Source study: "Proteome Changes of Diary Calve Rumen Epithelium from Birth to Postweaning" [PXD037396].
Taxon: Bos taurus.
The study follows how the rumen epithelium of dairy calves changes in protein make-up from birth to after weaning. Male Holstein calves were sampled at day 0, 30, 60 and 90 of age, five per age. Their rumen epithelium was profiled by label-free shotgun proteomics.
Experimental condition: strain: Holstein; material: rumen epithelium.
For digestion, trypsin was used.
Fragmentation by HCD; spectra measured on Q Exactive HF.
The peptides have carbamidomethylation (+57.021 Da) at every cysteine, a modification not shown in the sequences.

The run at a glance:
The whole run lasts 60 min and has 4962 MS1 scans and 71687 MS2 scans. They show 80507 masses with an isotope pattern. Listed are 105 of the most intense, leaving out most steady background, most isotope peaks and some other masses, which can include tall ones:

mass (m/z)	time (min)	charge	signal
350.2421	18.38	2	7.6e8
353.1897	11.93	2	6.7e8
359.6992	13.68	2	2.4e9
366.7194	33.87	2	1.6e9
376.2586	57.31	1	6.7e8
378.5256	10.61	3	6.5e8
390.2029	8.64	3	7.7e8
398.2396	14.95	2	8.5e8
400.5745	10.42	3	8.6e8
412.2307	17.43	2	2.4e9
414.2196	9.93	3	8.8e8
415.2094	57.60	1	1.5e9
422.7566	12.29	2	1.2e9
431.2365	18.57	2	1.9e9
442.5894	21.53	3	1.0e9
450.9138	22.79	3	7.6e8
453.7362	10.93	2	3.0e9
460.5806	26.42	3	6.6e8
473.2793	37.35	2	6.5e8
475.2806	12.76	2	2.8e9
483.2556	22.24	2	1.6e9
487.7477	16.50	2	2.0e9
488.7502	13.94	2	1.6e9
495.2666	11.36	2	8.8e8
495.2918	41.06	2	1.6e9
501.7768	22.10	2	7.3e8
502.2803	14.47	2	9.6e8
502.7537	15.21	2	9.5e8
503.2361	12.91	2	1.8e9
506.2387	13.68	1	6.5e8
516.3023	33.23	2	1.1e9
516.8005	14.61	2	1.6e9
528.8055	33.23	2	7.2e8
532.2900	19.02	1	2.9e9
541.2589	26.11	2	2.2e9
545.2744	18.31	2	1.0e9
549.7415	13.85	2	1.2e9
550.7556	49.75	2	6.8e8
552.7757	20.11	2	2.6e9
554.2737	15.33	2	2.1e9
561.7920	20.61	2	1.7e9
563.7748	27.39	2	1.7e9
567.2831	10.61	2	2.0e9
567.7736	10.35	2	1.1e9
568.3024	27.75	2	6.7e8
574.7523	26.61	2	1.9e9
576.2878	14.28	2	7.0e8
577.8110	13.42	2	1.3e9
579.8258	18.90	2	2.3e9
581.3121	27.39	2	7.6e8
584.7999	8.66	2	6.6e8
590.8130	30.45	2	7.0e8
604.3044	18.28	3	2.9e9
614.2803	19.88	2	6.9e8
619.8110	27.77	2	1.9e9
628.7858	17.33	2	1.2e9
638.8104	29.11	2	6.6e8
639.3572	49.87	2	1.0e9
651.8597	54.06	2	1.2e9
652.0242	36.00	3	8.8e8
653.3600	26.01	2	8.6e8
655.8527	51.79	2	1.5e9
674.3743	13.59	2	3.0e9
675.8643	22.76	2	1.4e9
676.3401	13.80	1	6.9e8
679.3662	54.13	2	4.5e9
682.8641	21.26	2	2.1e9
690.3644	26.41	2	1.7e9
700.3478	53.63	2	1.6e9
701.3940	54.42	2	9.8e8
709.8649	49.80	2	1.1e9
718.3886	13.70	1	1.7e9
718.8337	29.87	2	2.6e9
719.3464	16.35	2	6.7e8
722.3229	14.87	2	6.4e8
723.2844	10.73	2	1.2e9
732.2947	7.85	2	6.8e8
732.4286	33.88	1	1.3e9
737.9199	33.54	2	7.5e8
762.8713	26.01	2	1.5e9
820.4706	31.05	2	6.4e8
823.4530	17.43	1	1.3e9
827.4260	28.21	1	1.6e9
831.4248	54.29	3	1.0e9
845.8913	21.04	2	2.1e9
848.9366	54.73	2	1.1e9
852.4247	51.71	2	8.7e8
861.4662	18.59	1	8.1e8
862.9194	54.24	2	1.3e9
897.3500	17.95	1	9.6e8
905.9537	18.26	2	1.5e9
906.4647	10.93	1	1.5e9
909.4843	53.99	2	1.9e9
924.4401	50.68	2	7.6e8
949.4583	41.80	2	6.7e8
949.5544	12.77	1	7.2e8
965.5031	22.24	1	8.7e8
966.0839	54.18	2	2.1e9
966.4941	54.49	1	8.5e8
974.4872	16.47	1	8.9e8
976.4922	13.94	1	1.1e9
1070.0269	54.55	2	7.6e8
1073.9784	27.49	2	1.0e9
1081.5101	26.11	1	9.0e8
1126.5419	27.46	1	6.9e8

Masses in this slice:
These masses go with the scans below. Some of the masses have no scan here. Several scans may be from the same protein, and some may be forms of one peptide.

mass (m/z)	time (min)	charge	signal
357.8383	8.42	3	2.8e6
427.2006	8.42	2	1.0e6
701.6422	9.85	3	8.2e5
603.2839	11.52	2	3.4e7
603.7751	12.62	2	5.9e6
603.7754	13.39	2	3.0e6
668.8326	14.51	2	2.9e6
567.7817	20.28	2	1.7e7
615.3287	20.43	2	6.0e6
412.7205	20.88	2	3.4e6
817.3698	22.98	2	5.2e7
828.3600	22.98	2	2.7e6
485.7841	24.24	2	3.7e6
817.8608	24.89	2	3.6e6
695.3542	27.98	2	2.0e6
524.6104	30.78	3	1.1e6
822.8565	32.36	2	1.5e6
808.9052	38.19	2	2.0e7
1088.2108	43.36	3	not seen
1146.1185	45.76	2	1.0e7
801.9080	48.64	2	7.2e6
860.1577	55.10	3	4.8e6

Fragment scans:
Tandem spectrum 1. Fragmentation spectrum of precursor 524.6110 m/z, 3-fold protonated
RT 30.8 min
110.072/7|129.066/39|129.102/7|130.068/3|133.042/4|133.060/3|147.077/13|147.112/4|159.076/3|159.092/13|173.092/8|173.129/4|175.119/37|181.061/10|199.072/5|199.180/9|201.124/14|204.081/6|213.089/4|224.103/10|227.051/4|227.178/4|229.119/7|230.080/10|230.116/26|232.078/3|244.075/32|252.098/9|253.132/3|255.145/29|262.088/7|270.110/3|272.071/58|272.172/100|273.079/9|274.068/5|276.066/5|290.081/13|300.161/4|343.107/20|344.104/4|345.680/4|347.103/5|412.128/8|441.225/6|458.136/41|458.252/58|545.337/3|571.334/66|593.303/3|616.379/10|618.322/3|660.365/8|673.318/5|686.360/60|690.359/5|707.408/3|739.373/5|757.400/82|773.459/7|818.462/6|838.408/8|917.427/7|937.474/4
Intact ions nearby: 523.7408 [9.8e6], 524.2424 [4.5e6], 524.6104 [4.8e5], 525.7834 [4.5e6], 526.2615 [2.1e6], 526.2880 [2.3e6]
Ion assignments: y1 175.119, a2 199.180, y7 838.408, H immonium 110.072, b13-H2O^2+ 690.359, y8 937.474, b2 227.178
Candidate: LLSPSHVVQFSSDR (very low)
Protein: Polynucleotide 5'-hydroxyl-kinase NOL9 (NOL9, E1BPN0), if the peptide is right

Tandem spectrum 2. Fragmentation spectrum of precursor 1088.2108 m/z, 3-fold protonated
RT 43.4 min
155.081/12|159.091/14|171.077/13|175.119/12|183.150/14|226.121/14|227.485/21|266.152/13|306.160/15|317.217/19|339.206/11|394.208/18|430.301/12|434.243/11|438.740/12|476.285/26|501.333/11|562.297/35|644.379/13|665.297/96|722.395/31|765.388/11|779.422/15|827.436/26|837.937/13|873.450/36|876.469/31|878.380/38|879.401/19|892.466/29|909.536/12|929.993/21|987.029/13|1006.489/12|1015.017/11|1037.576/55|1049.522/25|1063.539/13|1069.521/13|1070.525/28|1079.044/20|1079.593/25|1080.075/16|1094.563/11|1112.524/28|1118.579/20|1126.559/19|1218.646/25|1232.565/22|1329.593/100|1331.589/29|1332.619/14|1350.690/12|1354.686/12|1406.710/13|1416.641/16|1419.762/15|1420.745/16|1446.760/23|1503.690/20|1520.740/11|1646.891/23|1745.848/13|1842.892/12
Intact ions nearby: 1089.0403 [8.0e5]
Ion assignments: y11 1329.593, y11^2+ 665.297, b12 1037.576, y7 878.380, b7 562.297, y20^2+ 1112.524, internal PPAPI 476.285, b10 827.436, b5 394.208, y12 1416.641, y2 306.160, b16 1419.762, b3 226.121, internal PPA 266.152, y1 175.119, internal PLQ 339.206, internal PPAPA 434.243
Candidate: AGPPAPAPPAPIPPSTPLQSSPPEQPQSMEMR picked at isotope +2 (high)
Protein: Protein phosphatase 1 regulatory subunit 13 like (PPP1R13L, F6RNH4)

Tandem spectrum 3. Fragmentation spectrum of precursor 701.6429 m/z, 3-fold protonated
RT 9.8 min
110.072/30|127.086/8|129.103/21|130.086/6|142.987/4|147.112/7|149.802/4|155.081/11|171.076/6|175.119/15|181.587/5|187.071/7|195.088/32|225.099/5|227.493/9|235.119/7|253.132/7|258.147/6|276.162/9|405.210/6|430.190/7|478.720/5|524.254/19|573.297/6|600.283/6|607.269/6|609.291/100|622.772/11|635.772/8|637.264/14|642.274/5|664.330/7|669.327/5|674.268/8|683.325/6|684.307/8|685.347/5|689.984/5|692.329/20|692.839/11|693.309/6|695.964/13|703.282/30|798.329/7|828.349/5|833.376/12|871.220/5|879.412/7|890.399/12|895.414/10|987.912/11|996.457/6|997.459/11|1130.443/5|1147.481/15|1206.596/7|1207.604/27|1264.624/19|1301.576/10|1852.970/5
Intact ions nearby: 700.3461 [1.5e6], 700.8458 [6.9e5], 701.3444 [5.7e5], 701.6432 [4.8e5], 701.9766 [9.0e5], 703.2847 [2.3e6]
Ion assignments: y1-H2O 129.103, y10 1147.481, y5 637.264, prec-NH3^3+ 695.964, y7 833.376, y8 890.399, y18^2+ 987.912, y11^2+ 622.772, y12 1301.576, b12^2+ 635.772, b13^2+ 684.307, b6 674.268, b4 430.190, y1 147.112, y1-NH3 130.086, y2-H2O 258.147, b11^2+ 607.269, b9^2+ 478.720, y15-H2O^2+ 828.349, y12-H2O^2+ 642.274, y10-NH3 1130.443
Candidate: KGEDEDKGPPCGPVSCNEK (very high)
Protein: a variant or close relative of Proteasome activator complex subunit 1 (PSME1, Q4U5R3)

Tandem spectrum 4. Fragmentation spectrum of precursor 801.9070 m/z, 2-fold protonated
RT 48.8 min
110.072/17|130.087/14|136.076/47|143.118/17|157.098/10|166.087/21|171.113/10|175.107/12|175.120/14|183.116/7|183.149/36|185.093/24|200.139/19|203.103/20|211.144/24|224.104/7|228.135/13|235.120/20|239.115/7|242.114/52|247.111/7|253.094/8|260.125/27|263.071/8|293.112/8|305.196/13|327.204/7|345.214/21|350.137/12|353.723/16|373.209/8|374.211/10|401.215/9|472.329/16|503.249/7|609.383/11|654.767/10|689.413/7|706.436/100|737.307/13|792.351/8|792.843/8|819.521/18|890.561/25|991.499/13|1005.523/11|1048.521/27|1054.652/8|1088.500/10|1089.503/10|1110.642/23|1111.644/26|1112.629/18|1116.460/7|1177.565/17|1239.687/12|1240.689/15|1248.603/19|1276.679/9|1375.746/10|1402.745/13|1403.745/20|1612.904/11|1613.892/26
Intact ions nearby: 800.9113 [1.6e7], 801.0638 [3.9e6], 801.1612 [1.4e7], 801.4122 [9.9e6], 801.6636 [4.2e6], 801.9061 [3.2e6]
Ion assignments: b3 242.114, y9 1048.521, y11 1248.603, y10 1177.565, y1 175.120, y8 991.499, y3 401.215, b3-H2O 224.104
Candidate: GSPLAEGPQAFFPER (high)
Protein: Protein phosphatase 1 regulatory subunit 13 like (PPP1R13L, F6RNH4)
Probable co-eluting peptide: TTGIVM(ox)DSGDGVTHTVPIYEGYALPHAILR [z=4] - b2 203.103, b3 260.125, b4 373.209, y5 609.383, y6 706.436, y7 819.521, y8 890.561, y10 1110.642, y11 1239.687, y12 1402.745

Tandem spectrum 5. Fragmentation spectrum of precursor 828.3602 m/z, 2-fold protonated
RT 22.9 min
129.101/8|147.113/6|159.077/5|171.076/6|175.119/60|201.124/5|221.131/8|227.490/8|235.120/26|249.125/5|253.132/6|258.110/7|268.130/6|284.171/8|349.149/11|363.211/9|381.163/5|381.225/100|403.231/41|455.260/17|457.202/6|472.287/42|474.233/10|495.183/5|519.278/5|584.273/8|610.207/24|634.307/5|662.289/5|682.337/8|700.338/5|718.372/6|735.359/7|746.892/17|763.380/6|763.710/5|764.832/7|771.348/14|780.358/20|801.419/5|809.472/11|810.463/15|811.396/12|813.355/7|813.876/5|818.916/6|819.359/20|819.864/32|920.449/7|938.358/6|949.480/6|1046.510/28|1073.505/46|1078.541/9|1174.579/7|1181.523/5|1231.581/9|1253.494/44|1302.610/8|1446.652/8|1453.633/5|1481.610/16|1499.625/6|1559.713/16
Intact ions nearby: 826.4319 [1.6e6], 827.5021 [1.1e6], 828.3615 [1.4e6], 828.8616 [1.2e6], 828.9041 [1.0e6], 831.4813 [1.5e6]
Ion assignments: no ion series assigned
Candidate: unidentified

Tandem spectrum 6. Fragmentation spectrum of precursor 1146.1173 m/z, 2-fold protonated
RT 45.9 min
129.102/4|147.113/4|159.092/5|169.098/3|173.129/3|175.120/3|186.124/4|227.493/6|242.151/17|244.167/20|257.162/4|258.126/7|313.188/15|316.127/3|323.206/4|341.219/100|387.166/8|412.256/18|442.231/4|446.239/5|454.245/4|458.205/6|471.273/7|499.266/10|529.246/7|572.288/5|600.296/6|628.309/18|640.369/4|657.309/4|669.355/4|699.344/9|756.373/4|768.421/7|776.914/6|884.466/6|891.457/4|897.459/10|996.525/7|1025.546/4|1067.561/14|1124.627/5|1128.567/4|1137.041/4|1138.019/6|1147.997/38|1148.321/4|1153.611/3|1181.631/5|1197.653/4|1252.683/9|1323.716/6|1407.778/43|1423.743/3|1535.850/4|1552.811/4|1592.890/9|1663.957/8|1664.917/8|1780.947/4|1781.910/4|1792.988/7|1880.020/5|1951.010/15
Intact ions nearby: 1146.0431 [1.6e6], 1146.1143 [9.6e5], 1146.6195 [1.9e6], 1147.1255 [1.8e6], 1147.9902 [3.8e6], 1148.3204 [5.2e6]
Ion assignments: y3 341.219, y13 1407.778, y2 244.167, b6 628.309, y4 412.256, b3 242.151, b4 313.188, b19 1951.010, b5 499.266, y15 1592.890, b7 699.344, internal AWE 387.166, y16 1663.957, a5 471.273, internal AW 258.126, y17 1792.988, b15^2+ 776.914, b9 884.466, internal AWEA 458.205, W immonium 159.092, b12 1181.631, b8 756.373, y1 147.113, y1-H2O 129.102, y11 1197.653, b15 1552.811, y14 1535.850, y19^2+ 1025.546, y6 640.369, internal GK 186.124, internal AGK 257.162, internal WE 316.127, internal AP 169.098, b14 1423.743
Candidate: AAVAWEAGKPLSIEEVEVAPPK (very high)
Protein: Alcohol dehydrogenase class-3 (ADH5, Q3ZC42)

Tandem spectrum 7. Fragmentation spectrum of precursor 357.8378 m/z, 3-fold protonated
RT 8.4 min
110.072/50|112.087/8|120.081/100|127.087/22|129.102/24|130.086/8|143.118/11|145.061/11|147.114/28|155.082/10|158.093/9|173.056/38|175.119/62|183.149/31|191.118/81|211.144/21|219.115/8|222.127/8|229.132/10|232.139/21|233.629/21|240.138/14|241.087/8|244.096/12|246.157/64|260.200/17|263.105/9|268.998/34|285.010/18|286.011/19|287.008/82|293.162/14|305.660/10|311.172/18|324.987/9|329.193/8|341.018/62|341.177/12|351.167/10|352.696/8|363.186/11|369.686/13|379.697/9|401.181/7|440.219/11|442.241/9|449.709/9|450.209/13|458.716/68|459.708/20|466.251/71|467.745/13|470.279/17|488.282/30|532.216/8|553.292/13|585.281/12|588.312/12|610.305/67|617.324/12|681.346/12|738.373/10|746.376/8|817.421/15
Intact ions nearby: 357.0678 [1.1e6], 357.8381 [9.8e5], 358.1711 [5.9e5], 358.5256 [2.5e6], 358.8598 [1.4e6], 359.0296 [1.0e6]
Ion assignments: F immonium 120.081, a2 191.118, y4 466.251, y6 610.305, y1 175.119, H immonium 110.072, y2 232.139, y4^2+ 233.629, y5 553.292, y8^2+ 369.686, y7 681.346, y7^2+ 341.177, y8 738.373, y6^2+ 305.660, y1-NH3 158.093, b2 219.115, R-NH3 immonium 112.087
Candidate: AFDGAGSPHGR (very high)
Protein: Protein phosphatase 1 regulatory subunit 13 like (PPP1R13L, F6RNH4)

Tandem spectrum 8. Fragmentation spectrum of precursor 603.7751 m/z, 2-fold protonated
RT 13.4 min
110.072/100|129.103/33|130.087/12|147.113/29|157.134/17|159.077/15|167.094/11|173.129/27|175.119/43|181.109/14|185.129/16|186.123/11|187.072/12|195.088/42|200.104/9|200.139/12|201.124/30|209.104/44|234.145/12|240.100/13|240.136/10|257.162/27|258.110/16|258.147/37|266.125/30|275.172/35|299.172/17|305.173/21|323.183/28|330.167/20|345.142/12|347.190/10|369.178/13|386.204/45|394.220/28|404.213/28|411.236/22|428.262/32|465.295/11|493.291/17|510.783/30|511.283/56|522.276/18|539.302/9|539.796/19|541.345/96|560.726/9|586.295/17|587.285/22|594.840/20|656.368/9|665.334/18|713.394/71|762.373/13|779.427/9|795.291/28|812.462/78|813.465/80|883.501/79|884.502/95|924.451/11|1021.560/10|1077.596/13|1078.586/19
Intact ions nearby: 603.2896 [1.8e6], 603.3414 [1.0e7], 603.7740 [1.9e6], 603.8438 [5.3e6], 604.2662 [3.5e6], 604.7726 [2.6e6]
Ion assignments: y1-H2O 129.103, y1 147.113, y7 795.291, b3 299.172, a2 157.134, b2 185.129, y1-NH3 130.087, y2 234.145
Candidate: IANLGN(deam)CNDSK (low); alternatively IANLGNCN(deam)DSK (very low)
Protein: Protein S100-A14 (S100A14, Q3MHP3), if the peptide is right

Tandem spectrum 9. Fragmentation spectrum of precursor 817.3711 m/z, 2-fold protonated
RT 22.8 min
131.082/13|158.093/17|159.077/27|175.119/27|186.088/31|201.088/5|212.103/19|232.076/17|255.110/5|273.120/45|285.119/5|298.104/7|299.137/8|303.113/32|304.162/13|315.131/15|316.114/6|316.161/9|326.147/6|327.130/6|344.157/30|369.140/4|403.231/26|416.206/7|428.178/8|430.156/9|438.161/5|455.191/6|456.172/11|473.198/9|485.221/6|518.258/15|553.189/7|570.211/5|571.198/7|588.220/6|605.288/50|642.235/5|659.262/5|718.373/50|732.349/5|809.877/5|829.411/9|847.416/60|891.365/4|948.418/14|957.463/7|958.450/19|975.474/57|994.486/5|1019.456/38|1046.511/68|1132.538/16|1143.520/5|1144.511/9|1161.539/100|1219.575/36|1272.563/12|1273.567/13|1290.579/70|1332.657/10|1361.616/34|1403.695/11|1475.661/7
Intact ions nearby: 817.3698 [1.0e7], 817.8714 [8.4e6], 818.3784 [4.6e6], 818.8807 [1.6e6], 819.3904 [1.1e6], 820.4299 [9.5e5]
Ion assignments: y10 1161.539, y11 1290.579, y9 1046.511, y7 847.416, y8 975.474, y5 605.288, y6 718.373, b3 273.120, y12 1361.616, internal AN 186.088, b4 344.157, b2 159.077, y1 175.119, y3 403.231, y8-NH3 958.450, y1-NH3 158.093, y4 518.258, internal NAE 315.131, y2 304.162, a2 131.082, y11-H2O 13C 1273.567, y11-H2O 1272.563, b5-NH3 456.172, y10-NH3 1144.511, a4 316.161, internal NAED 430.156, y7-H2O 829.411, b5 473.198, y8-H2O 957.463, internal AED-H2O 298.104, b6-NH3 571.198, y13 1475.661, b5-H2O 455.191, b4-NH3 327.130, internal AED 316.114, b4-H2O 326.147, b3-H2O 255.110, b7 659.262, y10-H2O 1143.520, b7-NH3 642.235, internal AE 201.088, b6-H2O 570.211
Candidate: SANAEDAQELSDVER (very high)
Protein: Protein S100-A14 (S100A14, Q3MHP3)

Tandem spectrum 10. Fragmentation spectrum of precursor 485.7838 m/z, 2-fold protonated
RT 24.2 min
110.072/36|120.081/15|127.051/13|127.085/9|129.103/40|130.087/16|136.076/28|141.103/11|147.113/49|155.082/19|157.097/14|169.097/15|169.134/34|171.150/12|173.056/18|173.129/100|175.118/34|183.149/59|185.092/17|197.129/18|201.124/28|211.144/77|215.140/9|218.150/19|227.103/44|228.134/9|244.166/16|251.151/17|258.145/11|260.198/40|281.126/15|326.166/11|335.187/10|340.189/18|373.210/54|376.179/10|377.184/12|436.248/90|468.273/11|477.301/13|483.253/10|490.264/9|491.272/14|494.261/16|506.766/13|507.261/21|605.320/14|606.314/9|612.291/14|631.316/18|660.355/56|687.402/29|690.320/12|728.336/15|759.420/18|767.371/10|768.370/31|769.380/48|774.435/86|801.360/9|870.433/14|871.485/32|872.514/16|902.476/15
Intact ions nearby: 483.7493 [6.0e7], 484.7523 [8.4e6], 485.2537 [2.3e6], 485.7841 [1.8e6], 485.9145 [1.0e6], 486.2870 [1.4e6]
Ion assignments: y8^2+ 436.248, y7 774.435, y1 147.113, y2 260.198, y1-H2O 129.103, a2 169.134, y8 871.485, y6 687.402, b2 197.129, y1-NH3 130.087, internal SGL 258.145, internal PSGLQ 483.253
Candidate: VPSGLQELK (very high)
Protein: Asporin (ASPN, Q3ZBN5)

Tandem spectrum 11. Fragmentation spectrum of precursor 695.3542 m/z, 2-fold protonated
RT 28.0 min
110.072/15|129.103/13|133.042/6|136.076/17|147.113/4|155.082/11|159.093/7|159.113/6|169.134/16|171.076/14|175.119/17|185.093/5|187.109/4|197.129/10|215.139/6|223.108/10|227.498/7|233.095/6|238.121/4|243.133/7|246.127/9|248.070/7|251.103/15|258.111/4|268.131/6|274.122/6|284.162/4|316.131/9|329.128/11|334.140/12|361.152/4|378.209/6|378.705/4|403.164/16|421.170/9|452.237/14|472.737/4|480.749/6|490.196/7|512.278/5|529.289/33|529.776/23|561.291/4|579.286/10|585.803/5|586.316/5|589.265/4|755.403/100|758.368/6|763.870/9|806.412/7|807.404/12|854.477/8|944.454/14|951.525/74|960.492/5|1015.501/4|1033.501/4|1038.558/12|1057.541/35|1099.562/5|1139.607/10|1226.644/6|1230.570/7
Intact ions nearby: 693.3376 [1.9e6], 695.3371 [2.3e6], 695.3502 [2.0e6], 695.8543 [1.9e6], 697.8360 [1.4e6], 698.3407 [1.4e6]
Ion assignments: y7 755.403, y9 951.525, y1 175.119, Y immonium 136.076, internal PV-CO 169.134, b2 251.103, y10 1038.558, b3-H2O 334.140, internal PV 197.129, a2 223.108, y11 1139.607, b4-H2O 421.170, y8 854.477, y7^2+ 378.209, b2-H2O 233.095, y12 1226.644, internal SP 185.093, y5-NH3 512.278, internal SPV 284.162
Candidate: YSTSPVPEPLGSR (very high)
Protein: Protein phosphatase 1 regulatory subunit 13 like (PPP1R13L, F6RNH4)

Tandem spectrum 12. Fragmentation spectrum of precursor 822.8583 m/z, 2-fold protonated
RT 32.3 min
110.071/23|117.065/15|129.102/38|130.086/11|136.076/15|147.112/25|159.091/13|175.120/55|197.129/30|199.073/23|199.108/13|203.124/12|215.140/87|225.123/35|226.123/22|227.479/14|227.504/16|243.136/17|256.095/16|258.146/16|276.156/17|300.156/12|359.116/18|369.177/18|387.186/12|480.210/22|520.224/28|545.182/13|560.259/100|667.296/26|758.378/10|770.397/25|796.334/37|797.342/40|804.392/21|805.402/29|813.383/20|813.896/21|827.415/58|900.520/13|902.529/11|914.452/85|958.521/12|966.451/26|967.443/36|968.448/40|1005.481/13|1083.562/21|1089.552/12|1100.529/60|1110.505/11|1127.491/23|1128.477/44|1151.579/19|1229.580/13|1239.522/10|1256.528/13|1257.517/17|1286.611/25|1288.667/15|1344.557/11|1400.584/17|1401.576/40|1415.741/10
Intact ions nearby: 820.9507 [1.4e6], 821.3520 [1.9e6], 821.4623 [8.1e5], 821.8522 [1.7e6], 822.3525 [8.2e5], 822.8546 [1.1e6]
Ion assignments: y4 560.259, y8 914.452, y9 1100.529, y7 827.415, y1 175.120, y11 1286.611, y6 770.397, b3 359.116, b5 545.182, W immonium 159.091, y10 1229.580
Candidate: DDQGEWSGPLPQCR (very high)
Protein: CD55 molecule (CD55, G3X6M2)
Probable co-eluting peptide: ELGSECGIEFDEEK [z=2] - y1 147.112, b2 243.136, y2 276.156, b3 300.156, b4 387.186, y4 520.224, y5 667.296, y6 796.334

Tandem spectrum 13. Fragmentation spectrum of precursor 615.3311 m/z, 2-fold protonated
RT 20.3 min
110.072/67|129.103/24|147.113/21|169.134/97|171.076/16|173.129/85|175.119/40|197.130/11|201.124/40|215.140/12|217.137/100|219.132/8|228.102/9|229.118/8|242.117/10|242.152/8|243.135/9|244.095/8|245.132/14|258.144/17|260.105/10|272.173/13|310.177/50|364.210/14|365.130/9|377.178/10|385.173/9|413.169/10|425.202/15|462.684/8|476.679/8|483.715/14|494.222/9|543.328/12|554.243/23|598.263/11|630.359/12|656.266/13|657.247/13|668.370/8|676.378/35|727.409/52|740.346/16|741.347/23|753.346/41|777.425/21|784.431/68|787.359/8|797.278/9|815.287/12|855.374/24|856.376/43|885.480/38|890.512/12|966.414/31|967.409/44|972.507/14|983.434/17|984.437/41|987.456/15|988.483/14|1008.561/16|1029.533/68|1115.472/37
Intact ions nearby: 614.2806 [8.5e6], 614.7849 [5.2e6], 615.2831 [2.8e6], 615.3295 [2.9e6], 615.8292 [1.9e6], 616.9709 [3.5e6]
Ion assignments: a2 173.129, y8 784.431, y11 1029.533, y7 727.409, y1 175.119, b2 201.124, y9 885.480, b3 258.144, y7^2+ 364.210, y10 972.507, y2 272.173, y5 543.328, y6 630.359
Candidate: SLGSTGPSGTLPR (very high)
Protein: Protein phosphatase 1 regulatory subunit 13 like (PPP1R13L, F6RNH4)
Probable co-eluting peptide: IMQDSVEDYK [z=2] - y1 147.113, b2 245.132, y2 310.177, y3 425.202, y4 554.243, y6 740.346, y7 855.374, y8 983.434

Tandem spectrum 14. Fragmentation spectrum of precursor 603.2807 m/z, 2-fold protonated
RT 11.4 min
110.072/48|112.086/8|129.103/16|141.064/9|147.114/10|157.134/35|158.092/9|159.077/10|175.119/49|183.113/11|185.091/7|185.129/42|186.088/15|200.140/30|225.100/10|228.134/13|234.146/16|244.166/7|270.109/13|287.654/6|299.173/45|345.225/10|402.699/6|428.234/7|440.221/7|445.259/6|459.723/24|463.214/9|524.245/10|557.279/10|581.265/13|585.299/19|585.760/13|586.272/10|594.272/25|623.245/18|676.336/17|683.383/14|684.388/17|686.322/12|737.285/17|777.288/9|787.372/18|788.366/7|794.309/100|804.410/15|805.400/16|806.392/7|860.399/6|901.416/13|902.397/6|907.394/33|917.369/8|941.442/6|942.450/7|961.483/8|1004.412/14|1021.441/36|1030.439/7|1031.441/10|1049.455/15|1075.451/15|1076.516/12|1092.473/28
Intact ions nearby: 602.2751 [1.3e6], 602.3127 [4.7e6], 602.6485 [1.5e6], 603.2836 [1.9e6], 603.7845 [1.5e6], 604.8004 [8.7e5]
Ion assignments: y7 794.309, b3 299.173, b2 185.129, y9 1021.441, a2 157.134, y8 907.394, internal NL-CO 200.140, y10 1092.473, prec-H2O^2+ 594.272, y5 623.245, y6 737.285, y2 234.146, y1-H2O 129.103, internal AN 186.088, y10-NH3 1075.451, y9-NH3 1004.412, internal NL 228.134, y1 147.114, y7-NH3 777.288, internal AN-CO 158.092, y4 463.214
Candidate: IANLGNCNDSK (very high)
Protein: Protein S100-A14 (S100A14, Q3MHP3)

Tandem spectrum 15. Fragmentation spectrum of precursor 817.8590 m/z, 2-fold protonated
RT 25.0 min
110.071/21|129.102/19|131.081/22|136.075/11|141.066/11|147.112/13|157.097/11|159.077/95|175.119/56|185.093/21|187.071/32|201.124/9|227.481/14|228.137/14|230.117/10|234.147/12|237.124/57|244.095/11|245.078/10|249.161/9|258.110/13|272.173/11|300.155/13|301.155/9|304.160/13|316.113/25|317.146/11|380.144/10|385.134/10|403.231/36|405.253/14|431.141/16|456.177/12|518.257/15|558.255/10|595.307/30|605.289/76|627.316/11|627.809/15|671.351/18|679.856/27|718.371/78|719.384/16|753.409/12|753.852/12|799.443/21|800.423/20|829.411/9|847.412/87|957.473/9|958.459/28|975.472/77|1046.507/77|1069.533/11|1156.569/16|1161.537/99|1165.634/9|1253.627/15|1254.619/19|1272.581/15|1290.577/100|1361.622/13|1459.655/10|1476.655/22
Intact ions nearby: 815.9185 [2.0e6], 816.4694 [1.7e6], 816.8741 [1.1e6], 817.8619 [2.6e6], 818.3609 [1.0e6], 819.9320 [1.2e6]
Compared with scan 9, this peptide measures about 0.98 Da heavier. Shared peaks include that scan's y5, y6, y7, y8, y9, y10, y11 and y12. Moved by the same mass: scan 9's y13 to 1476.655.
Ion assignments: y11 1290.577, y10 1161.537, b2 159.077, y7 847.412, y6 718.371, y9 1046.507, y8 975.472, y5 605.289, y1 175.119, y3 403.231, internal AN(deam) 187.071, y8-NH3 958.459, internal N(deam)AE 316.113, a2 131.081, y13 1476.655, internal N(deam)AED 431.141, y4 518.257, y11-H2O 1272.581, y2 304.160, internal QE 258.110, y12 1361.622, b5-H2O 456.177, b2-H2O 141.066, internal ED 245.078, internal LS 201.124, y8-H2O 957.473, y7-H2O 829.411
Candidate: SAN(deam)AEDAQELSDVER (very high)
Protein: Protein S100-A14 (S100A14, Q3MHP3)

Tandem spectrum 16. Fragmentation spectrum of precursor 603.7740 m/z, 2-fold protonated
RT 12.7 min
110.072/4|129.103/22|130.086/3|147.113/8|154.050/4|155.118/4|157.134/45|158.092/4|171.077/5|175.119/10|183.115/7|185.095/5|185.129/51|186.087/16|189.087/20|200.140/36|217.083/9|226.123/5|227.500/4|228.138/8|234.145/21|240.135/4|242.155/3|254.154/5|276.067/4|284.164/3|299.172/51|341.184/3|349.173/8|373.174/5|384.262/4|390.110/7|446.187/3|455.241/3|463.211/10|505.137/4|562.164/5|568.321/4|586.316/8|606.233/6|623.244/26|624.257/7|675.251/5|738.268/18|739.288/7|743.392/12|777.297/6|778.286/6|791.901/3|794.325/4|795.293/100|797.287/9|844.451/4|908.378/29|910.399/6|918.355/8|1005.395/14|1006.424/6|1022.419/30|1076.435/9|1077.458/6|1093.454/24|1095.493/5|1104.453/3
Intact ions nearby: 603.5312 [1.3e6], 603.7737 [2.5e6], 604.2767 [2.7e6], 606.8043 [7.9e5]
Relative to scan 14, the neutral mass is about 0.99 Da heavier. The peaks in common include that scan's b2, b3, y1, y2, y4 and y5. Moved by the same mass: scan 14's y6 to 738.268, y7 to 795.293, y8 to 908.378, y9 to 1022.419, y10 to 1093.454.
Ion assignments: y7 795.293, b2 185.129, b3 299.172, a2 157.134, y9 1022.419, y8 908.378, y5 623.244, y10 1093.454, y1-H2O 129.103, y2 234.145, y6 738.268, internal AN 186.087, y9-NH3 1005.395, y4 463.211, y10-NH3 1076.435, y3 349.173, y1 147.113, internal N(deam)CN 390.110, internal N(deam)CND 505.137, internal N(deam)C 276.067, internal AN-CO 158.092, y1-NH3 130.086, y4-NH3 446.187
Candidate: IANLGN(deam)CNDSK (very high)
Protein: Protein S100-A14 (S100A14, Q3MHP3)

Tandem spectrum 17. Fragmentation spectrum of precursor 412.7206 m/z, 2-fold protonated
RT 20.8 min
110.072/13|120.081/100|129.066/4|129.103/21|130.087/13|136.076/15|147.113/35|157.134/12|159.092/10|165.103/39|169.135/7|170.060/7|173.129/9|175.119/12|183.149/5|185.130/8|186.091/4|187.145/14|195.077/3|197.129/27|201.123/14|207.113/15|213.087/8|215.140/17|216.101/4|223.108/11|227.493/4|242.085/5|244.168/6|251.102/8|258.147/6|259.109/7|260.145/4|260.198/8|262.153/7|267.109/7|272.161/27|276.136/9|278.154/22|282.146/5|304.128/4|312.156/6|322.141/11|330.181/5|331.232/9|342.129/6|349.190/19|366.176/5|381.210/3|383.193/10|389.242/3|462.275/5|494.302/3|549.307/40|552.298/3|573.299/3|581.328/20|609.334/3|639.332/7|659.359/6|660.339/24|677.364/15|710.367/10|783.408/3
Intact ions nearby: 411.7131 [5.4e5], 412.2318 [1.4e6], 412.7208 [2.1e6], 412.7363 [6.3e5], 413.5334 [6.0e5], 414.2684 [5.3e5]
Ion assignments: F immonium 120.081, y5 549.307, y1 147.113, internal SLA 272.161, y6-NH3 660.339, y2 278.154, y1-H2O 129.103, y3 349.190, y6 677.364, y1-NH3 130.087, b2 276.136, b2-NH3 259.109, y6-H2O 659.359, y4 462.275, y6-H2O^2+ 330.181, y2-H2O 260.145
Candidate: FQSLAMK (very high)
Protein: Protein phosphatase 1 regulatory subunit 13 like (PPP1R13L, F6RNH4)

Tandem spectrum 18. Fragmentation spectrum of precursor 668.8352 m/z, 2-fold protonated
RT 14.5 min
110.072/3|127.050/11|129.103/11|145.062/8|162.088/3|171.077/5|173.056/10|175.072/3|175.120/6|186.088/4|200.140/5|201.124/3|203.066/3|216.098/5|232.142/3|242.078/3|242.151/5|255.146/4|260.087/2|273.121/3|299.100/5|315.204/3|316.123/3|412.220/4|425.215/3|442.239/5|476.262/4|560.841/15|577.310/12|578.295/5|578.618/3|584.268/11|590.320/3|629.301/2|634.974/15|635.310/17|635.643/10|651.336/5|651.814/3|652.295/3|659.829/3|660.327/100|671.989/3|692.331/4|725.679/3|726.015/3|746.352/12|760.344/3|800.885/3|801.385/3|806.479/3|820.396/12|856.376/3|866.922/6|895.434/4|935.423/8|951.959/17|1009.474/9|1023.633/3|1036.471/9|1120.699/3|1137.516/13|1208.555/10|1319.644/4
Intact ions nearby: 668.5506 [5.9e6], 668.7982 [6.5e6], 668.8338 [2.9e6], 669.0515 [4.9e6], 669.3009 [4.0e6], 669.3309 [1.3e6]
Ion assignments: y11 1137.516, y5 577.310, y7-NH3 746.352, y8 820.396, y12 1208.555, internal DG 173.056, y10 1036.471, internal DG-CO 145.062, y9 935.423, y1 175.120, b2 200.140, y4 476.262, y6 692.331, y2 232.142, prec-H2O^2+ 659.829, b8 760.344
Candidate: KATTDGADTPFGR (high)
Protein: Protein phosphatase 1 regulatory subunit 13 like (PPP1R13L, F6RNH4)

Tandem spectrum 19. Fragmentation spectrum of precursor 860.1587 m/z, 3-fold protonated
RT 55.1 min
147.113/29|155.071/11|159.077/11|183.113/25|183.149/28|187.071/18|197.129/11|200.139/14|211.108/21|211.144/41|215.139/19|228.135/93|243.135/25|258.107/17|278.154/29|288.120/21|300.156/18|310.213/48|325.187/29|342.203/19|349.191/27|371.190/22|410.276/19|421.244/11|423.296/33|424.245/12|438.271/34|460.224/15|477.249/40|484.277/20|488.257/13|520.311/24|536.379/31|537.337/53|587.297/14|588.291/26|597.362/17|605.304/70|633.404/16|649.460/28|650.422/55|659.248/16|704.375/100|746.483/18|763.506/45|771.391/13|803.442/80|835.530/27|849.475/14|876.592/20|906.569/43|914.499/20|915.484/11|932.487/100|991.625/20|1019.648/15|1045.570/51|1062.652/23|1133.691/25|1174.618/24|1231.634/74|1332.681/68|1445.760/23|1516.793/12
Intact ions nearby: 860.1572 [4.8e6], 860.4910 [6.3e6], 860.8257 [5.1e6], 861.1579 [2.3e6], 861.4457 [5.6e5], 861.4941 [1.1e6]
Ion assignments: y8 932.487, y6 704.375, b2 228.135, y7 803.442, y11 1231.634, y5 605.304, y12 1332.681, b6 650.422, b5 537.337, y9 1045.570, internal PLV 310.213, b7 763.506, internal PL 211.144, y4 477.249, b4 438.271, internal PLVL 423.296, internal PLVLL 536.379, y1 147.113, y2 278.154, b3 325.187, internal PLVLLL 649.460, internal PL-CO 183.149, y3 349.191, internal EL 243.135, b11 1133.691, b5-NH3 520.311, y10 1174.618, b10 1062.652, y13 1445.760, internal LDAA 371.190, b2-NH3 211.108, internal TGE 288.120, b9 991.625, b8 876.592, internal LT 215.139, internal LLD 342.203, a4 410.276, internal DA 187.071, b7-NH3 746.483, internal LDA 300.156, internal DAA 258.107, b6-NH3 633.404, y4-NH3 460.224, a2 200.139, y14 1516.793, internal TG 159.077, internal LT-H2O 197.129, b4-NH3 421.244
Candidate: LNPLVLLLDAALTGELEVVQQAMK (very high)
Protein: Protein phosphatase 1 regulatory subunit 13 like (PPP1R13L, F6RNH4)

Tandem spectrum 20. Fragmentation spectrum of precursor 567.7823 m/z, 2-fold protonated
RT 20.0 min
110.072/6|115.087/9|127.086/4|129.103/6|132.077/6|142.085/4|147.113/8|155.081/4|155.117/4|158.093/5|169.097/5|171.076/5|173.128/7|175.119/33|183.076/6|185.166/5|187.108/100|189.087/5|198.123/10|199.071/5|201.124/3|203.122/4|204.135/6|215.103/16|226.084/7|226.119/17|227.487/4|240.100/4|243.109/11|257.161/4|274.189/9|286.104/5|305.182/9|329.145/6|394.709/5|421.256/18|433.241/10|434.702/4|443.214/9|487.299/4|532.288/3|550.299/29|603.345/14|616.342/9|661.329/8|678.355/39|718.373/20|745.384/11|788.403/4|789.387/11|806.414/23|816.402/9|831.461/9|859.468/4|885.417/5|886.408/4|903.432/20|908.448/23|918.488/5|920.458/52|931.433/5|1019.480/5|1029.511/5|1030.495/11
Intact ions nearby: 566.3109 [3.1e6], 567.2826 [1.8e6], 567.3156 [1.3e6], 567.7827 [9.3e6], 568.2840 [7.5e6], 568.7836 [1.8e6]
Ion assignments: y2-NH3 187.108, y8 718.373, y7 603.345, y5 433.241, y3 305.182, y9 831.461, y1 147.113, y2 204.135, y1-H2O 129.103, y10 918.488, b3-H2O 286.104, a2 189.087, b2-H2O 199.071, b10 931.433
Candidate: ESSLDGLGATGK (very high)
Protein: Protein phosphatase 1 regulatory subunit 13 like (PPP1R13L, F6RNH4)
Probable co-eluting peptide: DVNQQEFVR [z=2] - y1 175.119, b2 215.103, y2 274.189, b3 329.145, y3 421.256, y4 550.299, y5 678.355, y6 806.414, y7 920.458

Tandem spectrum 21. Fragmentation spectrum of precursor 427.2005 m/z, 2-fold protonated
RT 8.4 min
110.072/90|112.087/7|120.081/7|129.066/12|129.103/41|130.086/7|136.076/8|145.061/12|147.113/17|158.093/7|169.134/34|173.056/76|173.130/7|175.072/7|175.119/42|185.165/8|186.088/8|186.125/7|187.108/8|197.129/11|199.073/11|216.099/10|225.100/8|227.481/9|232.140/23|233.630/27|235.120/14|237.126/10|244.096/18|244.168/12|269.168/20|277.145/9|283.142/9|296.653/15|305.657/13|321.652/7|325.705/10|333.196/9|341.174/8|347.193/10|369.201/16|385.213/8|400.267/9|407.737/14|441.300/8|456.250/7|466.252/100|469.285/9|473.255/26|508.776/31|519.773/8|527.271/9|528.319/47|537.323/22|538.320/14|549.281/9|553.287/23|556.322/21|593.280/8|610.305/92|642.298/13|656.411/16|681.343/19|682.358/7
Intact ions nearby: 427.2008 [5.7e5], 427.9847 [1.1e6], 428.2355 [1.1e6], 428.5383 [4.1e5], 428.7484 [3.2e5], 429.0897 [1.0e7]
Against scan 7, this peptide measures about 218.11 Da lighter. The two peak together, so the shorter may have broken off the longer in the ion source. The peaks in common include that scan's y2, y4, y4^2+, y5, y6, y6^2+, y7 and y7^2+.
Ion assignments: y4 466.252, y6 610.305, H immonium 110.072, b2 173.056, y1 175.119, y4^2+ 233.630, y2 232.140, y5 553.287, y7 681.343, b3 244.096, y3 369.201, y6-H2O^2+ 296.653, internal PH 235.120, y6^2+ 305.657, internal GA 129.066, a2 145.061, a3 216.099, y5^2+ 277.145, y7^2+ 341.174, internal GAG 186.088, y6-NH3 593.280, y1-NH3 158.093, R-NH3 immonium 112.087
Candidate: DGAGSPHGR (very high)
Protein: Protein phosphatase 1 regulatory subunit 13 like (PPP1R13L, F6RNH4)

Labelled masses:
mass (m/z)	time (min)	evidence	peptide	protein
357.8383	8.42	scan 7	AFDGAGSPHGR	PPP1R13L
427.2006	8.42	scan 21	DGAGSPHGR	PPP1R13L
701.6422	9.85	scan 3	KGEDEDKGPPCGPVSCNEK	a variant or close relative of PSME1
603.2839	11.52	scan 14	IANLGNCNDSK	S100A14
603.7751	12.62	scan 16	IANLGN(deam)CNDSK	S100A14
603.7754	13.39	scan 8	IANLGN(deam)CNDSK (only a guess)	S100A14, if the peptide is right
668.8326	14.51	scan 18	KATTDGADTPFGR	PPP1R13L
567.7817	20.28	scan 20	ESSLDGLGATGK	PPP1R13L
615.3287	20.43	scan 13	SLGSTGPSGTLPR	PPP1R13L
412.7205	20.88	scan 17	FQSLAMK	PPP1R13L
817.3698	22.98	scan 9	SANAEDAQELSDVER	S100A14
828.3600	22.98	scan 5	not assigned	-
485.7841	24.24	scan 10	VPSGLQELK	ASPN
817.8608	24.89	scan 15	SAN(deam)AEDAQELSDVER	S100A14
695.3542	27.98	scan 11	YSTSPVPEPLGSR	PPP1R13L
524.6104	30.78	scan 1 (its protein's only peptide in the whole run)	LLSPSHVVQFSSDR (only a guess)	NOL9, if the peptide is right (rests on one peptide)
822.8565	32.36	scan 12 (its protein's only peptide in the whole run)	DDQGEWSGPLPQCR	CD55 (rests on one peptide)
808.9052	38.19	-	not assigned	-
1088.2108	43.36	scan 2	AGPPAPAPPAPIPPSTPLQSSPPEQPQSMEMR picked at isotope +2	PPP1R13L
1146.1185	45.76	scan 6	AAVAWEAGKPLSIEEVEVAPPK	ADH5
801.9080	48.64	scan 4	GSPLAEGPQAFFPER	PPP1R13L
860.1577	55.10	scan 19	LNPLVLLLDAALTGELEVVQQAMK	PPP1R13L

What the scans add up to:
- Scans 2, 4, 7, 11, 13, 17, 18, 19, 20 and 21: 10 peptides of Protein phosphatase 1 regulatory subunit 13 like (PPP1R13L, F6RNH4). These scans cover residues 106-112, 160-172, 177-189, 235-245, 274-288, 377-388, 419-431, 668-699 and 716-739 of its 919 residues.
- Scans 9, 14, 15 and 16: 2 peptides of Protein S100-A14 (S100A14, Q3MHP3). These scans cover residues 6-20 and 68-78 of its 104 residues. Scan 8 may belong here too.